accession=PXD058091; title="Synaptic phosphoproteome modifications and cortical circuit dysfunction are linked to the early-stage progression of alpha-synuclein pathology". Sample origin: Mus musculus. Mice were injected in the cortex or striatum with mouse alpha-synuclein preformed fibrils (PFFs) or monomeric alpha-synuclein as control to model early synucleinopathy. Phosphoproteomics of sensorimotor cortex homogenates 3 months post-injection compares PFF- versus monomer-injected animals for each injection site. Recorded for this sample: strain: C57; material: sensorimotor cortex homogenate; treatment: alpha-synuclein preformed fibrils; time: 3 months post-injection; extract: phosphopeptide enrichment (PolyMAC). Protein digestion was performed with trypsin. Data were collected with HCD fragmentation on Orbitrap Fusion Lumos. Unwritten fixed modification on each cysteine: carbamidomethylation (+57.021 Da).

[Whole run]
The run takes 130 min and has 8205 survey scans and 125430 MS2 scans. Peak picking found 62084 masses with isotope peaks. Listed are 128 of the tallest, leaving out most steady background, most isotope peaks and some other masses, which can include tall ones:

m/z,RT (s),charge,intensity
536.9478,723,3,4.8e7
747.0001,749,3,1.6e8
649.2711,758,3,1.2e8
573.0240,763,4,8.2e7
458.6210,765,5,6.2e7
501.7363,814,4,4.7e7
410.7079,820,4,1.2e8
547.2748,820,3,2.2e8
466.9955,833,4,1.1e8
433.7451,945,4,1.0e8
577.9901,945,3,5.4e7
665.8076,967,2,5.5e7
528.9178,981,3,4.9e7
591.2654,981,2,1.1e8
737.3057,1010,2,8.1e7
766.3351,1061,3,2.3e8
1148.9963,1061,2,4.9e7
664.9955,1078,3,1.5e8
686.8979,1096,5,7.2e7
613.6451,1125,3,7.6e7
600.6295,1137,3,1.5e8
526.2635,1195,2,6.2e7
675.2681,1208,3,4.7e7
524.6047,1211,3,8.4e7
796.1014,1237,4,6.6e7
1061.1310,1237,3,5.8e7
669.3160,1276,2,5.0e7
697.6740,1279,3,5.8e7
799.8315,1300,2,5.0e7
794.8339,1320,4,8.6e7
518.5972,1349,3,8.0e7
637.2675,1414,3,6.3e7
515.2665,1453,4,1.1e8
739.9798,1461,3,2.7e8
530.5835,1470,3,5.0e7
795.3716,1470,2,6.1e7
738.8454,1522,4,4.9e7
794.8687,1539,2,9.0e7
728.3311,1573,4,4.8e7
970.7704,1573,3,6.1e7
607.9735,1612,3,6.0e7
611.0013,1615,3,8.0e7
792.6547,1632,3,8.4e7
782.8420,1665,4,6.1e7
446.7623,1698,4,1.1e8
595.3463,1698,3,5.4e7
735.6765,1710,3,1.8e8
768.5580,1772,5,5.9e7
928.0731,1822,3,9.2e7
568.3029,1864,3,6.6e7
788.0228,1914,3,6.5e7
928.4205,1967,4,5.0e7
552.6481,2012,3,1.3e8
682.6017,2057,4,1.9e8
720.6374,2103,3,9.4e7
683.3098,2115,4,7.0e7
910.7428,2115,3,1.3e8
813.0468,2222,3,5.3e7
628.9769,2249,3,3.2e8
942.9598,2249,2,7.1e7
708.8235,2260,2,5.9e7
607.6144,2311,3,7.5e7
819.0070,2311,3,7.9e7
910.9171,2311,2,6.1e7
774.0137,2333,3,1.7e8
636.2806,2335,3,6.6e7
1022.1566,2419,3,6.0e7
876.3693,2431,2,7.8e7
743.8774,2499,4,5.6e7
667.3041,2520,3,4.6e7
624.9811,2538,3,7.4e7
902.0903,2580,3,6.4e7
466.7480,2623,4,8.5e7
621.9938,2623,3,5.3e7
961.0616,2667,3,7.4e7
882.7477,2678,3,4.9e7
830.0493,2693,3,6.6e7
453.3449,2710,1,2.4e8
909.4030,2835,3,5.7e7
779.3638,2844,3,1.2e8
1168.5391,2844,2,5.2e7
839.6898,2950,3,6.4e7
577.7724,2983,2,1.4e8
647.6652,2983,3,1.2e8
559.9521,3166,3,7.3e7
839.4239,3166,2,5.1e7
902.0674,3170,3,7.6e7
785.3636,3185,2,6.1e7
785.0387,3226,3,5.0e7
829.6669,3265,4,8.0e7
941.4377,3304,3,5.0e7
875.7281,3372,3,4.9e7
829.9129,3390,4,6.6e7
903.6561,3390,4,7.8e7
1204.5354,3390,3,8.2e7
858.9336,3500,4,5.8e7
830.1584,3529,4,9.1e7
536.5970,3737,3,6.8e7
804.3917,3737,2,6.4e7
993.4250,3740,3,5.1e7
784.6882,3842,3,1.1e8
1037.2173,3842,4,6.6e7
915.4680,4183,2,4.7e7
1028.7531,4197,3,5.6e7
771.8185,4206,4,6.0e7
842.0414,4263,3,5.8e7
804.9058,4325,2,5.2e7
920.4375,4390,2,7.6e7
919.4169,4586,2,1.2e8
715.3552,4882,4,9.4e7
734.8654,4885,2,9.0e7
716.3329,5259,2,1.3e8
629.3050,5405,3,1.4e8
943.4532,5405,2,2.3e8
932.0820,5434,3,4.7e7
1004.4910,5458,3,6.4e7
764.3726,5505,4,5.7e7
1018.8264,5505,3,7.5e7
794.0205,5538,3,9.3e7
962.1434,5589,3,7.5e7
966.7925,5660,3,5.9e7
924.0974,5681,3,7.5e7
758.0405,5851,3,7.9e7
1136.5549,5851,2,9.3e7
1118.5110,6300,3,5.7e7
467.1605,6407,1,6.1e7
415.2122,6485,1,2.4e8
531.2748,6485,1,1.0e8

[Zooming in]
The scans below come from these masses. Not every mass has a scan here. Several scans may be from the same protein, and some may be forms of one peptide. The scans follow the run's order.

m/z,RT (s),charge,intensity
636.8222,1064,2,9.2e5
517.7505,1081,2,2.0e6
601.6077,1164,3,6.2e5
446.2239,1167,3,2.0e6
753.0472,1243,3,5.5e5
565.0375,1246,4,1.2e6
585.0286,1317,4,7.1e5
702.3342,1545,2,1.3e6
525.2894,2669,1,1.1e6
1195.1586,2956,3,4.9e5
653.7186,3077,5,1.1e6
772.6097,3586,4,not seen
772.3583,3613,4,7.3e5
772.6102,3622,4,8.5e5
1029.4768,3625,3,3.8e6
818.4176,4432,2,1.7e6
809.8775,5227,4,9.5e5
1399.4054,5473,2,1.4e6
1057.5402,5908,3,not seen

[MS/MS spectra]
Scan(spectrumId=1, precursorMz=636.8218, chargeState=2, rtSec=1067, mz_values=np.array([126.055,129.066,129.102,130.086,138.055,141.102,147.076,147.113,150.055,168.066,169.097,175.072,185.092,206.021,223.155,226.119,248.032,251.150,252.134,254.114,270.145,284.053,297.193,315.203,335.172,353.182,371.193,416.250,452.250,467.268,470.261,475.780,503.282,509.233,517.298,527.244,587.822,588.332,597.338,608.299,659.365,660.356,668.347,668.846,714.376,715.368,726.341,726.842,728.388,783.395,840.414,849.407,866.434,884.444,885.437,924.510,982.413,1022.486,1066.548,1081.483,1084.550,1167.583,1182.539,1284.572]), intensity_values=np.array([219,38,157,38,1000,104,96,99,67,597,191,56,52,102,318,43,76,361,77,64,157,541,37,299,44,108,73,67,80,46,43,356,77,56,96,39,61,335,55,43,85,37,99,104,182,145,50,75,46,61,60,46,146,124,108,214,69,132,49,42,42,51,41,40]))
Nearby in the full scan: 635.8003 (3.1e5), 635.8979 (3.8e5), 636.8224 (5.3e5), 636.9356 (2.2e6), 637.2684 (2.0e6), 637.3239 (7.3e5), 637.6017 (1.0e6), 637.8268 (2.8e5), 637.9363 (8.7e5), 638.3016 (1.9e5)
Best hit: HLPVS[Phospho]PGKTEK - fairly confident, 90%
Source protein: Ankyrin-2 (Ank2, Q8C8R3)
Fragment assignments: 129.102 (y1-H2O); 130.086 (y1-NH3); 147.113 (y1); 223.155 (a2); 251.150 (b2); 587.822 (p-H3PO4++); 659.365 (y6); 728.388 (y7-H3PO4); 924.510 (y9-H3PO4); 1022.486 (y9)

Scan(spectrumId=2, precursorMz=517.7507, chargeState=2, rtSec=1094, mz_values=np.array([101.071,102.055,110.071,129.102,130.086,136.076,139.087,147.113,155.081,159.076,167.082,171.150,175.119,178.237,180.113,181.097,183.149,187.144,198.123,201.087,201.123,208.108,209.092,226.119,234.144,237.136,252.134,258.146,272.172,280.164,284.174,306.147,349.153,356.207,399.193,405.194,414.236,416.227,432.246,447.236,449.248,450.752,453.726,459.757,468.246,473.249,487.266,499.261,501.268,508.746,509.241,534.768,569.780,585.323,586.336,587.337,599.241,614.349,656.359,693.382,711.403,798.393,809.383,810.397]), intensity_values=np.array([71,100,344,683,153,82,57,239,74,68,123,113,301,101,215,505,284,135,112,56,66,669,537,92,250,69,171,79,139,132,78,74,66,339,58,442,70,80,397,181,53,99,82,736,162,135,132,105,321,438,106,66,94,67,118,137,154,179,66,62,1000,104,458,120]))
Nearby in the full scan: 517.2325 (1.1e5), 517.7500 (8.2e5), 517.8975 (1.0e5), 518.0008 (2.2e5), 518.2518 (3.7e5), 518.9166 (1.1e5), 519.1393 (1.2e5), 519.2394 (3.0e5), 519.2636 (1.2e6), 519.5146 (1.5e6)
Best hit: QPPIS[Phospho]PTSK - confident, 99%
Source protein: Ankyrin-2 (Ank2, Q8C8R3)
Fragment assignments: 101.071 (a1); 129.102 (y1-H2O); 130.086 (y1-NH3); 147.113 (y1); 198.123 (a2); 208.108 (b2-H2O); 209.092 (b2-NH3); 226.119 (b2); 234.144 (y2); 306.147 (b3-NH3); 356.207 (y7-H3PO4++); 405.194 (y7++); 414.236 (y4-H2O); 432.246 (y4); 501.268 (y5-H3PO4); 508.746 (p-H2O++); 509.241 (p-NH3++); 599.241 (y5); 614.349 (y6-H3PO4); 711.403 (y7-H3PO4); 809.383 (y7)

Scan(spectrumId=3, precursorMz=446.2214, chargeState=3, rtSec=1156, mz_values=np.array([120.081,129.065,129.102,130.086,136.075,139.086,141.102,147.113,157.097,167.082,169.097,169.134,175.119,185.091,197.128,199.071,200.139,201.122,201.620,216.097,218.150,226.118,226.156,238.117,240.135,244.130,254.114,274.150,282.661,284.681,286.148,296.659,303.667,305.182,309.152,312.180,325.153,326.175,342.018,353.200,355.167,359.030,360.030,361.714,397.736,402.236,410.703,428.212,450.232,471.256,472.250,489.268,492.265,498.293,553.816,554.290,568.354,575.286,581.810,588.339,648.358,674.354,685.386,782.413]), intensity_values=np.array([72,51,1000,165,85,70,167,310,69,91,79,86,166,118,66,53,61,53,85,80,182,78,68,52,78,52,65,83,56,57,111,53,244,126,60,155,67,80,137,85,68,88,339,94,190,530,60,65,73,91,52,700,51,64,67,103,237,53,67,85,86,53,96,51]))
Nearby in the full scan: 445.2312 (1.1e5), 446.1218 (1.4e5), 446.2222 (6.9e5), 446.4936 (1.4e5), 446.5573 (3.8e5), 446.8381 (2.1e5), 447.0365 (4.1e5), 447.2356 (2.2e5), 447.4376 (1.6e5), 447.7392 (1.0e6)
Best hit: NEKLS[Phospho]PVSPSAK - confident, 99%
Source protein: Ankyrin-2 (Ank2, Q8C8R3)
Fragment assignments: 129.102 (y1-H2O); 130.086 (y1-NH3); 147.113 (y1); 200.139 (y2-H2O); 201.122 (y2-NH3); 201.620 (y4++); 216.097 (a2); 218.150 (y2); 305.182 (y3); 326.175 (b6-H3PO4++); 355.167 (b3-NH3); 402.236 (y4); 471.256 (y5-H2O); 489.268 (y5); 498.293 (y10-H3PO4++); 554.290 (b5-H3PO4); 588.339 (y6); 685.386 (y7)

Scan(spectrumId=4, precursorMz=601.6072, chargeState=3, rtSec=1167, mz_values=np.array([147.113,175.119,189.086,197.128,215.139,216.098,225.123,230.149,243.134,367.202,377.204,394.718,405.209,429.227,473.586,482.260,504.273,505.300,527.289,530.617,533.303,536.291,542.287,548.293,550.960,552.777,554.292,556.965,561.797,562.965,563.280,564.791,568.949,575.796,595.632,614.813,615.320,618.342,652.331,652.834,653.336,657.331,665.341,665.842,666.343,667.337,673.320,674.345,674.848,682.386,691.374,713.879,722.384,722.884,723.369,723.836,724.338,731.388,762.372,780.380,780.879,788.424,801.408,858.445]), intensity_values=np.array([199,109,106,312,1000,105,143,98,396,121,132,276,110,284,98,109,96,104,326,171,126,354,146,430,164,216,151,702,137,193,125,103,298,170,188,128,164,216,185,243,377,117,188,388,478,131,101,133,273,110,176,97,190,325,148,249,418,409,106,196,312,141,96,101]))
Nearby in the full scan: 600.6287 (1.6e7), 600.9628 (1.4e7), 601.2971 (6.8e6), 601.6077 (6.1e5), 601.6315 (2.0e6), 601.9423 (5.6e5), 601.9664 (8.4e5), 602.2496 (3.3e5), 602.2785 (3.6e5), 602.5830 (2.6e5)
Best hit: NEKLS[Phospho]PVS[Phospho]PSAKTER - confident, 99%
Source protein: Ankyrin-2 (Ank2, Q8C8R3)
Fragment assignments: 175.119 (y1); 216.098 (a2); 394.718 (y7++); 405.209 (y3); 429.227 (y8-H3PO4++); 527.289 (y10-H3PO4++); 533.303 (y4); 554.292 (b5-H3PO4); 568.949 (p-H3PO4+++); 667.337 (y12-H3PO4++); 674.345 (y6-NH3); 691.374 (y6); 788.424 (y7)

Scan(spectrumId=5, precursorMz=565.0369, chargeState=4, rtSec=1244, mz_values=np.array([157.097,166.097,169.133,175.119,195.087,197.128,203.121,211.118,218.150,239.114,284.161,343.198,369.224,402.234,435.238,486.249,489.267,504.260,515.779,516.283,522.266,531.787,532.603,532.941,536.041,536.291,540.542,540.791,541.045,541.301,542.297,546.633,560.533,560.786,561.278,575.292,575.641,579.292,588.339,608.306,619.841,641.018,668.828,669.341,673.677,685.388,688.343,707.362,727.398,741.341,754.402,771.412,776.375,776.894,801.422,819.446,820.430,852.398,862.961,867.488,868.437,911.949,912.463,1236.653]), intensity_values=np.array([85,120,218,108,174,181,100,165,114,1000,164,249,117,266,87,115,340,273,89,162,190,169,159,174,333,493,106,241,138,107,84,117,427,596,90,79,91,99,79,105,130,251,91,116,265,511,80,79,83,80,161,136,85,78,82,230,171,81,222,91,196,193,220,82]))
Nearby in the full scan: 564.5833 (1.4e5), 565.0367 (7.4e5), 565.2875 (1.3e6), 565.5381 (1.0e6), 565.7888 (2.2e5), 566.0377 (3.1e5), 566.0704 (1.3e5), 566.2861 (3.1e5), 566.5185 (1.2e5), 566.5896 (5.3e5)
Compared with scan 3, this peptide measures about 920.48 Da heavier. Shared peaks include that scan's y2, y4, y5, y6 and y7.
Best hit: HTPVSPSSKNEKLS[Phospho]PVSPSAK - confident, 99%
Source protein: Ankyrin-2 (Ank2, Q8C8R3)
Fragment assignments: 169.133 (internal PV-CO); 197.128 (internal PV); 211.118 (a2); 218.150 (y2); 239.114 (b2); 284.161 (internal PVS); 343.198 (y7++); 402.234 (y4); 435.238 (b4); 489.267 (y5); 504.260 (b5-H2O); 522.266 (b5); 540.542 (p-H3PO4++++); 540.791 (p-H3PO4++++ isotope); 541.045 (p-H3PO4++++ 2nd isotope); 541.301 (p-H3PO4++++ 3rd isotope); 560.533 (p-H2O++++); 560.786 (p-NH3++++); 579.292 (y16+++); 588.339 (y6); 608.306 (y17+++); 619.841 (y12-H3PO4++); 668.828 (y12++); 673.677 (y19+++); 685.388 (y7); 688.343 (b7-H2O); 707.362 (y20+++); 727.398 (y14-H3PO4++); 819.446 (y16-H3PO4++); 862.961 (y17-H3PO4++); 867.488 (y9-H3PO4); 868.437 (y16++); 911.949 (y17++)

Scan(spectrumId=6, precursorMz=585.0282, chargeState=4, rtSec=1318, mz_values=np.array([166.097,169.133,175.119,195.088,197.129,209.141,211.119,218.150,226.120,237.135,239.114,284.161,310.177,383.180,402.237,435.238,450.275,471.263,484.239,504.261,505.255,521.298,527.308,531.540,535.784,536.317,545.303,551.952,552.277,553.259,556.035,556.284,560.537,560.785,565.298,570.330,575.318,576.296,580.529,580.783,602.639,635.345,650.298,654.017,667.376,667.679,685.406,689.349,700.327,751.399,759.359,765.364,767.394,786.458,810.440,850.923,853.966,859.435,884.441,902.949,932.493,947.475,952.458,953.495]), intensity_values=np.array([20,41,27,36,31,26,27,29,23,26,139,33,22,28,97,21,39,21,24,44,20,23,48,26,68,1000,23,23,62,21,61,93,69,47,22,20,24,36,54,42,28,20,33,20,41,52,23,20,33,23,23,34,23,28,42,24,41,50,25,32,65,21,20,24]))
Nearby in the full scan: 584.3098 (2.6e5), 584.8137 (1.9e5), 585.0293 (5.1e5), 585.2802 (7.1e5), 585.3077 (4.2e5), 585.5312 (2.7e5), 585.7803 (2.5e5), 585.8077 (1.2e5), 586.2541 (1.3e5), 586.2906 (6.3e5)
Compared with scan 5, this peptide measures about 79.97 Da heavier. Shared peaks include that scan's b2, b4, y2 and y4. Moved by the same mass, divided by the ion's charge: scan 5's y7 to 765.364, y7++ to 383.180, y19+++ to 700.327.
Best hit: HTPVSPSSKNEKLS[Phospho]PVS[Phospho]PSAK - leaning, 80% / HTPVS[Phospho]PSSKNEKLSPVS[Phospho]PSAK - doubtful, 10% / HTPVSPSS[Phospho]KNEKLSPVS[Phospho]PSAK - doubtful, 10%
Too few site-determining ions to place the modification firmly.
Source protein: Ankyrin-2 (Ank2, Q8C8R3)
Fragment assignments (best match): 211.119 (a2); 218.150 (y2); 239.114 (b2); 284.161 (internal PVS); 383.180 (y7++); 402.237 (y4); 435.238 (b4); 471.263 (y5-H3PO4); 504.261 (b5-H2O); 560.537 (p-H3PO4++++); 560.785 (p-H3PO4++++ isotope); 570.330 (y6-H3PO4); 580.529 (p-H2O++++); 580.783 (p-H2O++++ isotope); 650.298 (y6-H2O); 667.376 (y7-H3PO4); 700.327 (y19+++); 765.364 (y7); 767.394 (y14-H3PO4++); 859.435 (y16-H3PO4++); 902.949 (y17-H3PO4++); 947.475 (y9-H3PO4)

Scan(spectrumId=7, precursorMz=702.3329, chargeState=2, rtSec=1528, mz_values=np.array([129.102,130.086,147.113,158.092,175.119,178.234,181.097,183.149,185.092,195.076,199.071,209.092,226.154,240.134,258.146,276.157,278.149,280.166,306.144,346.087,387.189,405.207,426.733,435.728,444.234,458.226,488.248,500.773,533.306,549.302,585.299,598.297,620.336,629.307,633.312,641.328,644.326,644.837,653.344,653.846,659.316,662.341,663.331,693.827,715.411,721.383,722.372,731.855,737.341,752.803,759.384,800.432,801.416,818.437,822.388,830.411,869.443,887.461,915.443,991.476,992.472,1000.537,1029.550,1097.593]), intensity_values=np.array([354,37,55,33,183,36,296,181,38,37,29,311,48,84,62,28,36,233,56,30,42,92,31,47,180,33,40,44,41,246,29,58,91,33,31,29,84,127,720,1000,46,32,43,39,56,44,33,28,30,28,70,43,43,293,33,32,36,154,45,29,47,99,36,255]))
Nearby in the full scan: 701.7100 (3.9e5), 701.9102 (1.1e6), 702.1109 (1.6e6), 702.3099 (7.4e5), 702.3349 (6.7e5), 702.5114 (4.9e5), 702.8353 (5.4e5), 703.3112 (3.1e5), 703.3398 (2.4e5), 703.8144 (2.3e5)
Best hit: [Gln->pyro-Glu]-QPPIS[Phospho]PTSKTER - confident, 99%
Source protein: Ankyrin-2 (Ank2, Q8C8R3)
Fragment assignments: 158.092 (y1-NH3); 175.119 (y1); 181.097 (a2); 209.092 (b2); 278.149 (a3); 306.144 (b3); 405.207 (y3); 444.234 (y8-H3PO4++); 488.248 (b5-H3PO4); 500.773 (y9-H3PO4++); 533.306 (y4); 549.302 (y10-H3PO4++); 585.299 (b6-H3PO4); 620.336 (y5); 644.326 (internal PTSKTE); 653.344 (p-H3PO4++); 653.846 (p-H3PO4++ isotope); 721.383 (y6); 800.432 (y7-H2O); 801.416 (y7-NH3); 818.437 (y7); 887.461 (y8-H3PO4); 1000.537 (y9-H3PO4); 1097.593 (y10-H3PO4)

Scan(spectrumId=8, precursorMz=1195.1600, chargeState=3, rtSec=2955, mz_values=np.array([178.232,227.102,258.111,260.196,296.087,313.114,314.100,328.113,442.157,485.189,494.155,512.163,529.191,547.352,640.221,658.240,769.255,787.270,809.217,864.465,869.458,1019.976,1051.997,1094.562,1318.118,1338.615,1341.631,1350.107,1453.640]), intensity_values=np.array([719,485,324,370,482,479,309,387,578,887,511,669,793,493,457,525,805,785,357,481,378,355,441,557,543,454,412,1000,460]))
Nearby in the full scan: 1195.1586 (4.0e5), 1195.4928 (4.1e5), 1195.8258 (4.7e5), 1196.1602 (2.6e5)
Best hit: ES[Phospho]ESDQEPEEEIGM[Oxidation]TSEKNDETESTETSVLK - tentative, 55% / ESES[Phospho]DQEPEEEIGM[Oxidation]TSEKNDETESTETSVLK - doubtful, 35%
Too few site-determining ions to place the modification firmly.
Source protein: Ankyrin-2 (Ank2, Q8C8R3)
Fragment assignments (best match): 260.196 (y2); 328.113 (b3-H3PO4); 485.189 (internal EPEE); 547.352 (y5); 658.240 (b6-H3PO4); 787.270 (b7-H3PO4); 864.465 (y8); 1094.562 (y10); 1338.615 (y12); 1350.107 (y24++)

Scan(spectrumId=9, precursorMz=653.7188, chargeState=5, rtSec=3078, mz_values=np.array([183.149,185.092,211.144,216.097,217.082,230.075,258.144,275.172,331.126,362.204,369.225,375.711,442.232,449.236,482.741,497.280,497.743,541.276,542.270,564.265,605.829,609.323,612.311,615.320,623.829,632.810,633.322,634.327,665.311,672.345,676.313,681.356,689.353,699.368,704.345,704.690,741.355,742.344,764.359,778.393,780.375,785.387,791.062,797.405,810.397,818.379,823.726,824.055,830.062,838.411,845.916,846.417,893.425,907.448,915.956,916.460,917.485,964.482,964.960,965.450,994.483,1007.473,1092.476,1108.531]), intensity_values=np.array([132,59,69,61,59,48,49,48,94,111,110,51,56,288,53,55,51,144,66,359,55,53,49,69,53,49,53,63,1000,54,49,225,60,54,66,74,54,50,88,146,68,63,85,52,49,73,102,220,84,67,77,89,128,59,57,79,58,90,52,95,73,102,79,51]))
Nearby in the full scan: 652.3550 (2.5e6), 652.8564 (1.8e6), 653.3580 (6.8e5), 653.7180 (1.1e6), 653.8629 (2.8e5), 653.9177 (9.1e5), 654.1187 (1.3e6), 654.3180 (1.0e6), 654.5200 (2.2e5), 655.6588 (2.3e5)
Best hit: ETTKVGT[Phospho]PTDIHSEKELPITNDITDSSQK - tentative, 55% / ETT[Phospho]KVGTPTDIHSEKELPITNDITDSSQK - doubtful, 10% / ET[Phospho]TKVGTPTDIHSEKELPITNDITDSSQK - doubtful, 10% / ETTKVGTPT[Phospho]DIHSEKELPITNDITDSSQK - doubtful, 5%
Too few site-determining ions to place the modification firmly.
Source protein: Ankyrin-2 (Ank2, Q8C8R3)
Fragment assignments (best match): 183.149 (internal LP-CO); 211.144 (internal LP); 216.097 (internal TN); 217.082 (internal TD); 258.144 (y2-NH3); 275.172 (y2); 331.126 (internal TND); 362.204 (y3); 442.232 (b4-H2O); 449.236 (y4); 564.265 (y5); 665.311 (y6); 699.368 (b7-H3PO4); 778.393 (y7); 791.062 (y21+++); 893.425 (y8); 964.960 (b17-H2O++); 965.450 (b17-NH3++); 1007.473 (y9); 1092.476 (b10-H2O)

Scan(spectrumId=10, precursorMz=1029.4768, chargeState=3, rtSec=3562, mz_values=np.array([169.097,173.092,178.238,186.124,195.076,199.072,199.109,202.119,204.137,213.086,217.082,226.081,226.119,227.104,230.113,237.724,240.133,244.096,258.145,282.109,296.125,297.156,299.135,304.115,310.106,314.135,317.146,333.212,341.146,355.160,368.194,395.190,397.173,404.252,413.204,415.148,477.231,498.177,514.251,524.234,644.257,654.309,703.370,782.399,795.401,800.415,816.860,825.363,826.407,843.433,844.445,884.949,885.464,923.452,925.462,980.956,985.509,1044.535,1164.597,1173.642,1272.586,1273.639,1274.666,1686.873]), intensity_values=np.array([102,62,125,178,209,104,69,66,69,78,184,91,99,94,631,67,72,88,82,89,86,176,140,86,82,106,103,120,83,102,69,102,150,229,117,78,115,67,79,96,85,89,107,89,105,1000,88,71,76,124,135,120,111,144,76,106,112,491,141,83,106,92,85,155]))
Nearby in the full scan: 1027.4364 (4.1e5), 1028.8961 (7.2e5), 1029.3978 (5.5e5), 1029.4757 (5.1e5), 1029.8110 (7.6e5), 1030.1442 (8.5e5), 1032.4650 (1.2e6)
Best hit: TQSESETQESLT[Phospho]PSEVTKPFPPSDASVK - leaning, 70% / TQSES[Phospho]ETQESLTPSEVTKPFPPSDASVK - doubtful, 5%
Too few site-determining ions to place the modification firmly.
Source protein: Ankyrin-2 (Ank2, Q8C8R3), if the peptide is right
Fragment assignments (best match): 199.072 (internal SE-H2O); 202.119 (a2); 213.086 (b2-NH3); 217.082 (internal SE); 230.113 (b2); 240.133 (internal ASV-H2O); 258.145 (internal ASV); 296.125 (internal PSE-H2O); 299.135 (b3-H2O); 304.115 (internal SES); 314.135 (internal PSE); 317.146 (b3); 333.212 (y3); 397.173 (internal PPSD); 404.252 (y4); 413.204 (internal PSEV); 514.251 (y10-NH3++); 644.257 (b6-H2O); 703.370 (y7); 782.399 (y8-H2O); 800.415 (y8); 843.433 (y16++); 884.949 (y17-H3PO4++); 1044.535 (y10)

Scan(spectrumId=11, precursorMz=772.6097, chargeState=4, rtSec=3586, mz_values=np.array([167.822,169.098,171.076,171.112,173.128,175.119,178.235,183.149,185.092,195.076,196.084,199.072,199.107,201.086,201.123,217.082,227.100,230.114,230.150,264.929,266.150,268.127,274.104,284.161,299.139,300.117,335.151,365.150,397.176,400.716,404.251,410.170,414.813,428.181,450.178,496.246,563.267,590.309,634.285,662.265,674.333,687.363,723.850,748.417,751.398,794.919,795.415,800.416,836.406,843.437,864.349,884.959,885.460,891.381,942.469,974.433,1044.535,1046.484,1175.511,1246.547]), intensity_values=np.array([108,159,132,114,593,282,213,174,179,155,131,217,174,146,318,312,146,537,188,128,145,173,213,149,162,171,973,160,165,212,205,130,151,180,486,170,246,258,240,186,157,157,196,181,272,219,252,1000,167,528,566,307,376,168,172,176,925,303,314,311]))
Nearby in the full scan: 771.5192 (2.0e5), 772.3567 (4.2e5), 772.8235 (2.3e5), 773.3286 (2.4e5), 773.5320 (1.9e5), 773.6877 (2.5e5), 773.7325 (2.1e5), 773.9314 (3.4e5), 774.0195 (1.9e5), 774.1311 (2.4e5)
Best hit: TQSESETQESLT[Phospho]PSEVTKPFPPSDASVK picked at isotope +1 - leaning, 80% / TQSESETQES[Phospho]LTPSEVTKPFPPSDASVK picked at isotope +1 - doubtful, 5%
Too few site-determining ions to place the modification firmly.
Source protein: Ankyrin-2 (Ank2, Q8C8R3)
Fragment assignments (best match): 230.114 (b2); 274.104 (internal SDA); 299.139 (b3-H2O); 300.117 (b3-NH3); 400.716 (y8++); 404.251 (y4); 428.181 (b4-H2O); 662.265 (b6); 751.398 (y14++); 794.919 (y15++); 795.415 (y15++ isotope); 800.416 (y8); 843.437 (y16++); 884.959 (y17-H3PO4++); 885.460 (y17-H3PO4++ isotope); 891.381 (b8); 1044.535 (y10)

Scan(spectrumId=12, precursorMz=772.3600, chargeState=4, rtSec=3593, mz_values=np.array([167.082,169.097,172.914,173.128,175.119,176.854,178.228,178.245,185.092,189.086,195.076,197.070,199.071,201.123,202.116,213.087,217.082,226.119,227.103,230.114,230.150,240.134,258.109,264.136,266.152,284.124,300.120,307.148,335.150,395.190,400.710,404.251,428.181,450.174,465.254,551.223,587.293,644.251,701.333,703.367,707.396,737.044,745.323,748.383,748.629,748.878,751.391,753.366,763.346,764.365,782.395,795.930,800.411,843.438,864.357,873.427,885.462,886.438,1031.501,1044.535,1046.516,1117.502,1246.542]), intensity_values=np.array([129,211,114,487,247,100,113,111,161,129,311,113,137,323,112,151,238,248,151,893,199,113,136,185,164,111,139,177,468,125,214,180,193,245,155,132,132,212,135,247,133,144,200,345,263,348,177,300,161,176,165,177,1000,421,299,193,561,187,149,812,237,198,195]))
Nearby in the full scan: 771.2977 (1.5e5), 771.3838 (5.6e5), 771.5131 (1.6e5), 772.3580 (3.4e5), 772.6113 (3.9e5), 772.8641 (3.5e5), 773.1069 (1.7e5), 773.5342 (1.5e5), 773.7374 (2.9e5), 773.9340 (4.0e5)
Best hit: TQSESETQESLT[Phospho]PSEVTKPFPPSDASVK - doubtful, 30% / TQSESETQES[Phospho]LTPSEVTKPFPPSDASVK - doubtful, 20% / TQS[Phospho]ESETQESLTPSEVTKPFPPSDASVK - doubtful, 15% / TQSES[Phospho]ETQESLTPSEVTKPFPPSDASVK - doubtful, 15%
Too few site-determining ions to place the modification firmly.
Source protein: Ankyrin-2 (Ank2, Q8C8R3), if the peptide is right
Fragment assignments (best match): 202.116 (a2); 213.087 (b2-NH3); 230.114 (b2); 300.120 (b3-NH3); 400.710 (y8++); 404.251 (y4); 428.181 (b4-H2O); 644.251 (b6-H2O); 703.367 (y7); 751.391 (y14++); 782.395 (y8-H2O); 800.411 (y8); 843.438 (y16++); 1044.535 (y10)

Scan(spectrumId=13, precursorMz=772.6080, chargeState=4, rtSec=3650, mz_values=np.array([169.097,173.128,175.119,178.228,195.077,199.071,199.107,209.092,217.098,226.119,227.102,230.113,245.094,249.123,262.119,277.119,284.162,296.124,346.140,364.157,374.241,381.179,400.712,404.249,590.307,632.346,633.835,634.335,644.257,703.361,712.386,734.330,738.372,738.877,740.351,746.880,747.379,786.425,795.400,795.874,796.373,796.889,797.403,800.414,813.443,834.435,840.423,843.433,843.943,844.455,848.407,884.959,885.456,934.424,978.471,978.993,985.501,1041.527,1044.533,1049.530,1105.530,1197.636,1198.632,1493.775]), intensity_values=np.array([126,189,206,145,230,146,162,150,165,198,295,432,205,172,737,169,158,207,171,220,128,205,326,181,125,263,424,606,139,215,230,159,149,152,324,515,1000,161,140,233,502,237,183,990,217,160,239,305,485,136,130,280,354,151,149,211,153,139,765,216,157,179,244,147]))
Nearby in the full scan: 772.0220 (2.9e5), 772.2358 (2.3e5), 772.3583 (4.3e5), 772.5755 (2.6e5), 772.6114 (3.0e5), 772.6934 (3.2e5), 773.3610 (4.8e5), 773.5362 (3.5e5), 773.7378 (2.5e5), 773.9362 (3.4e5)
Best hit: TQSESETQESLT[Phospho]PSEVTKPFPPSDASVK picked at isotope +1 - tentative, 45% / TQSESETQESLTPS[Phospho]EVTKPFPPSDASVK picked at isotope +1 - doubtful, 30% / TQSESETQESLTPSEVT[Phospho]KPFPPSDASVK picked at isotope +1 - doubtful, 10%
Too few site-determining ions to place the modification firmly.
Source protein: Ankyrin-2 (Ank2, Q8C8R3)
Fragment assignments (best match): 230.113 (b2); 400.712 (y8++); 404.249 (y4); 644.257 (b6-H2O); 703.361 (y7); 800.414 (y8); 834.435 (y16-H2O++); 843.433 (y16++); 843.943 (y16++ isotope); 884.959 (y17-H3PO4++); 885.456 (y17-H3PO4++ isotope); 1044.533 (y10); 1049.530 (y20-H3PO4++)

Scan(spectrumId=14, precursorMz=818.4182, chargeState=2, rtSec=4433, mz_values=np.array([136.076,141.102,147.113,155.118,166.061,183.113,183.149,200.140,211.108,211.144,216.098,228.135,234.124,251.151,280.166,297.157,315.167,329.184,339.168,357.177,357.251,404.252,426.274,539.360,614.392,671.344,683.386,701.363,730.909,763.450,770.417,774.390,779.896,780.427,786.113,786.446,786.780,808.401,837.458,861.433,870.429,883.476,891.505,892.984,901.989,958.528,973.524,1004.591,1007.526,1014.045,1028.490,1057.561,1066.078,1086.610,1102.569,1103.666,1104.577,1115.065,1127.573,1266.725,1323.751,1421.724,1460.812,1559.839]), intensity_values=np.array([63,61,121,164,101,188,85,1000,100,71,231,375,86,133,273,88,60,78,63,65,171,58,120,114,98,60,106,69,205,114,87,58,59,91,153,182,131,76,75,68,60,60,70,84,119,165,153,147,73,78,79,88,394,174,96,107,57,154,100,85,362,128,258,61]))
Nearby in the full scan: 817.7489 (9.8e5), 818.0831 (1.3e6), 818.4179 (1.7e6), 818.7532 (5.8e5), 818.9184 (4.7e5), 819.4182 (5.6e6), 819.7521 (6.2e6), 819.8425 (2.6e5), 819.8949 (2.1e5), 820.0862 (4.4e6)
Best hit: ATS[Phospho]PLIEETPIGSIK - fairly confident, 90%
Source protein: Ankyrin-2 (Ank2, Q8C8R3)
Fragment assignments: 147.113 (y1); 339.168 (b4-H3PO4); 404.252 (y4); 614.392 (y6); 683.386 (y13-H3PO4++); 774.390 (y14-NH3++); 973.524 (y9); 1086.610 (y10)

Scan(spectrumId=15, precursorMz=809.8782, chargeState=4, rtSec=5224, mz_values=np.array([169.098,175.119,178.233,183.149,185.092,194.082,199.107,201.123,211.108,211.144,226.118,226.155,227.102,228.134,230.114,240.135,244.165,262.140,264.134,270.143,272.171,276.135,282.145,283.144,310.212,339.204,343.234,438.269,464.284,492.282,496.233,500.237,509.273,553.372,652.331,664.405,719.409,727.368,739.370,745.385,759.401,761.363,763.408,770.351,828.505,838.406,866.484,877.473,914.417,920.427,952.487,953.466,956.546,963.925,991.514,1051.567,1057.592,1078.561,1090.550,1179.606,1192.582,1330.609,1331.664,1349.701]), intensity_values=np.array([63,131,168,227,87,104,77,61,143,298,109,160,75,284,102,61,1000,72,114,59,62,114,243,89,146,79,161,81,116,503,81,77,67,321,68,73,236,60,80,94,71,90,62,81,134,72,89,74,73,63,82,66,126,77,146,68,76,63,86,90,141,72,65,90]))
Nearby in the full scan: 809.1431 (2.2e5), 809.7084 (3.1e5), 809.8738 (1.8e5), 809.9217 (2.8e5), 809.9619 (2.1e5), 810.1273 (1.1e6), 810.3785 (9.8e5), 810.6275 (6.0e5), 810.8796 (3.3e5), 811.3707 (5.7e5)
Best hit: VQPPSPLPSSIDSNS[Phospho]S[Phospho]PEEATQFQPIVPK - doubtful, 20% / VQPPSPLPSSIDS[Phospho]NSS[Phospho]PEEATQFQPIVPK - doubtful, 15% / VQPPSPLPSS[Phospho]IDSNSS[Phospho]PEEATQFQPIVPK - doubtful, 15% / VQPPSPLPS[Phospho]SIDSNSS[Phospho]PEEATQFQPIVPK - doubtful, 10%
Too few site-determining ions to place the modification firmly.
Source protein: Ankyrin-2 (Ank2, Q8C8R3), if the peptide is right
Fragment assignments (best match): 211.108 (b2-NH3); 226.155 (y2-H2O); 228.134 (b2); 244.165 (y2); 264.134 (internal PPS-H2O); 282.145 (internal PPS); 310.212 (internal PIV); 339.204 (internal QPI); 343.234 (y3); 438.269 (internal QPIV); 492.282 (internal PPSPL); 500.237 (internal PSSID); 509.273 (b5); 553.372 (y5); 664.405 (y6-NH3); 719.409 (b7); 828.505 (y7); 956.546 (y8); 1057.592 (y9)

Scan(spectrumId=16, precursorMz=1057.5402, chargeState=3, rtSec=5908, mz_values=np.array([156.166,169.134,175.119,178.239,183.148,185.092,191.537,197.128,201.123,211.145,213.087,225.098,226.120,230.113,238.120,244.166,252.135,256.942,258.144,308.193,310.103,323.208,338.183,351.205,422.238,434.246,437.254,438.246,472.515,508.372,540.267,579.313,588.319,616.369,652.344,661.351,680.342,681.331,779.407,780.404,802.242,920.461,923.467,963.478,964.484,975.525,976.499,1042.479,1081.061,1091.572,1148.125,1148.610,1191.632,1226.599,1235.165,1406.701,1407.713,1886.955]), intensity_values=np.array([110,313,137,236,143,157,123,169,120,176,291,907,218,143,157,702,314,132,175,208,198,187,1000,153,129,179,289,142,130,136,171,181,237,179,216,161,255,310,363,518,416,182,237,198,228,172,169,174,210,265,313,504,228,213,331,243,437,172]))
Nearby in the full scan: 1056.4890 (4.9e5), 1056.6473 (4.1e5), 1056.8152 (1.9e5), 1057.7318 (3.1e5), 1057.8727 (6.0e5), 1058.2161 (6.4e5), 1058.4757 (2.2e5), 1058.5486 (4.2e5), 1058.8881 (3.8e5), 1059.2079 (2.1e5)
Best hit: SHLVNEVPVLAS[Phospho]PDLLSEVSEMKQDLIK - leaning, 80% / SHLVNEVPVLASPDLLS[Phospho]EVSEMKQDLIK - doubtful, 5%
Too few site-determining ions to place the modification firmly.
Source protein: Ankyrin-2 (Ank2, Q8C8R3)
Fragment assignments (best match): 225.098 (b2); 338.183 (b3); 437.254 (b4); 438.246 (y7++); 616.369 (y5); 652.344 (a6); 680.342 (b6); 779.407 (b7); 975.525 (b9); 1091.572 (y9); 1406.701 (y12)

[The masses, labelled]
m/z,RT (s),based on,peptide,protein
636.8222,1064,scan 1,HLPVS[Phospho]PGKTEK,Ank2
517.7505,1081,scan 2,QPPIS[Phospho]PTSK,Ank2
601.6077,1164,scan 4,NEKLS[Phospho]PVS[Phospho]PSAKTER,Ank2
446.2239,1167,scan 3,NEKLS[Phospho]PVSPSAK,Ank2
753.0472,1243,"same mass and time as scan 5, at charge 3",HTPVSPSSKNEKLS[Phospho]PVSPSAK,Ank2
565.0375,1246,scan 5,HTPVSPSSKNEKLS[Phospho]PVSPSAK,Ank2
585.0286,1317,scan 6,HTPVSPSSKNEKLS[Phospho]PVS[Phospho]PSAK (site uncertain),Ank2
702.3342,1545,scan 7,[Gln->pyro-Glu]-QPPIS[Phospho]PTSKTER,Ank2
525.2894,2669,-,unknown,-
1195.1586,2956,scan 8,ES[Phospho]ESDQEPEEEIGM[Oxidation]TSEKNDETESTETSVLK (site uncertain),Ank2
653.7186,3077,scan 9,ETTKVGT[Phospho]PTDIHSEKELPITNDITDSSQK (site uncertain),Ank2
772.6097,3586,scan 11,TQSESETQESLT[Phospho]PSEVTKPFPPSDASVK picked at isotope +1 (site uncertain),Ank2
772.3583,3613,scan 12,TQSESETQESLT[Phospho]PSEVTKPFPPSDASVK (only a guess),"Ank2, if the peptide is right"
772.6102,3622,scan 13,TQSESETQESLT[Phospho]PSEVTKPFPPSDASVK picked at isotope +1 (site uncertain),Ank2
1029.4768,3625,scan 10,TQSESETQESLT[Phospho]PSEVTKPFPPSDASVK (uncertain),"Ank2, if the peptide is right"
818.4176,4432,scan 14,ATS[Phospho]PLIEETPIGSIK,Ank2
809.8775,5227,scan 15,VQPPSPLPSSIDSNS[Phospho]S[Phospho]PEEATQFQPIVPK (only a guess),"Ank2, if the peptide is right"
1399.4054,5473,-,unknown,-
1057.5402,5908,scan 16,SHLVNEVPVLAS[Phospho]PDLLSEVSEMKQDLIK (site uncertain),Ank2

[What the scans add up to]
- Scans 1, 2, 3, 4, 5, 6, 7, 8, 9, 11, 13, 14 and 16: 11 peptides of Ankyrin-2 (Ank2, Q8C8R3). These scans cover residues 1425-1483, 1720-1734, 1803-1826, 1921-1943, 2226-2254 and 2322-2349 of its 3898 residues. Scans 10, 12 and 15 may belong here too.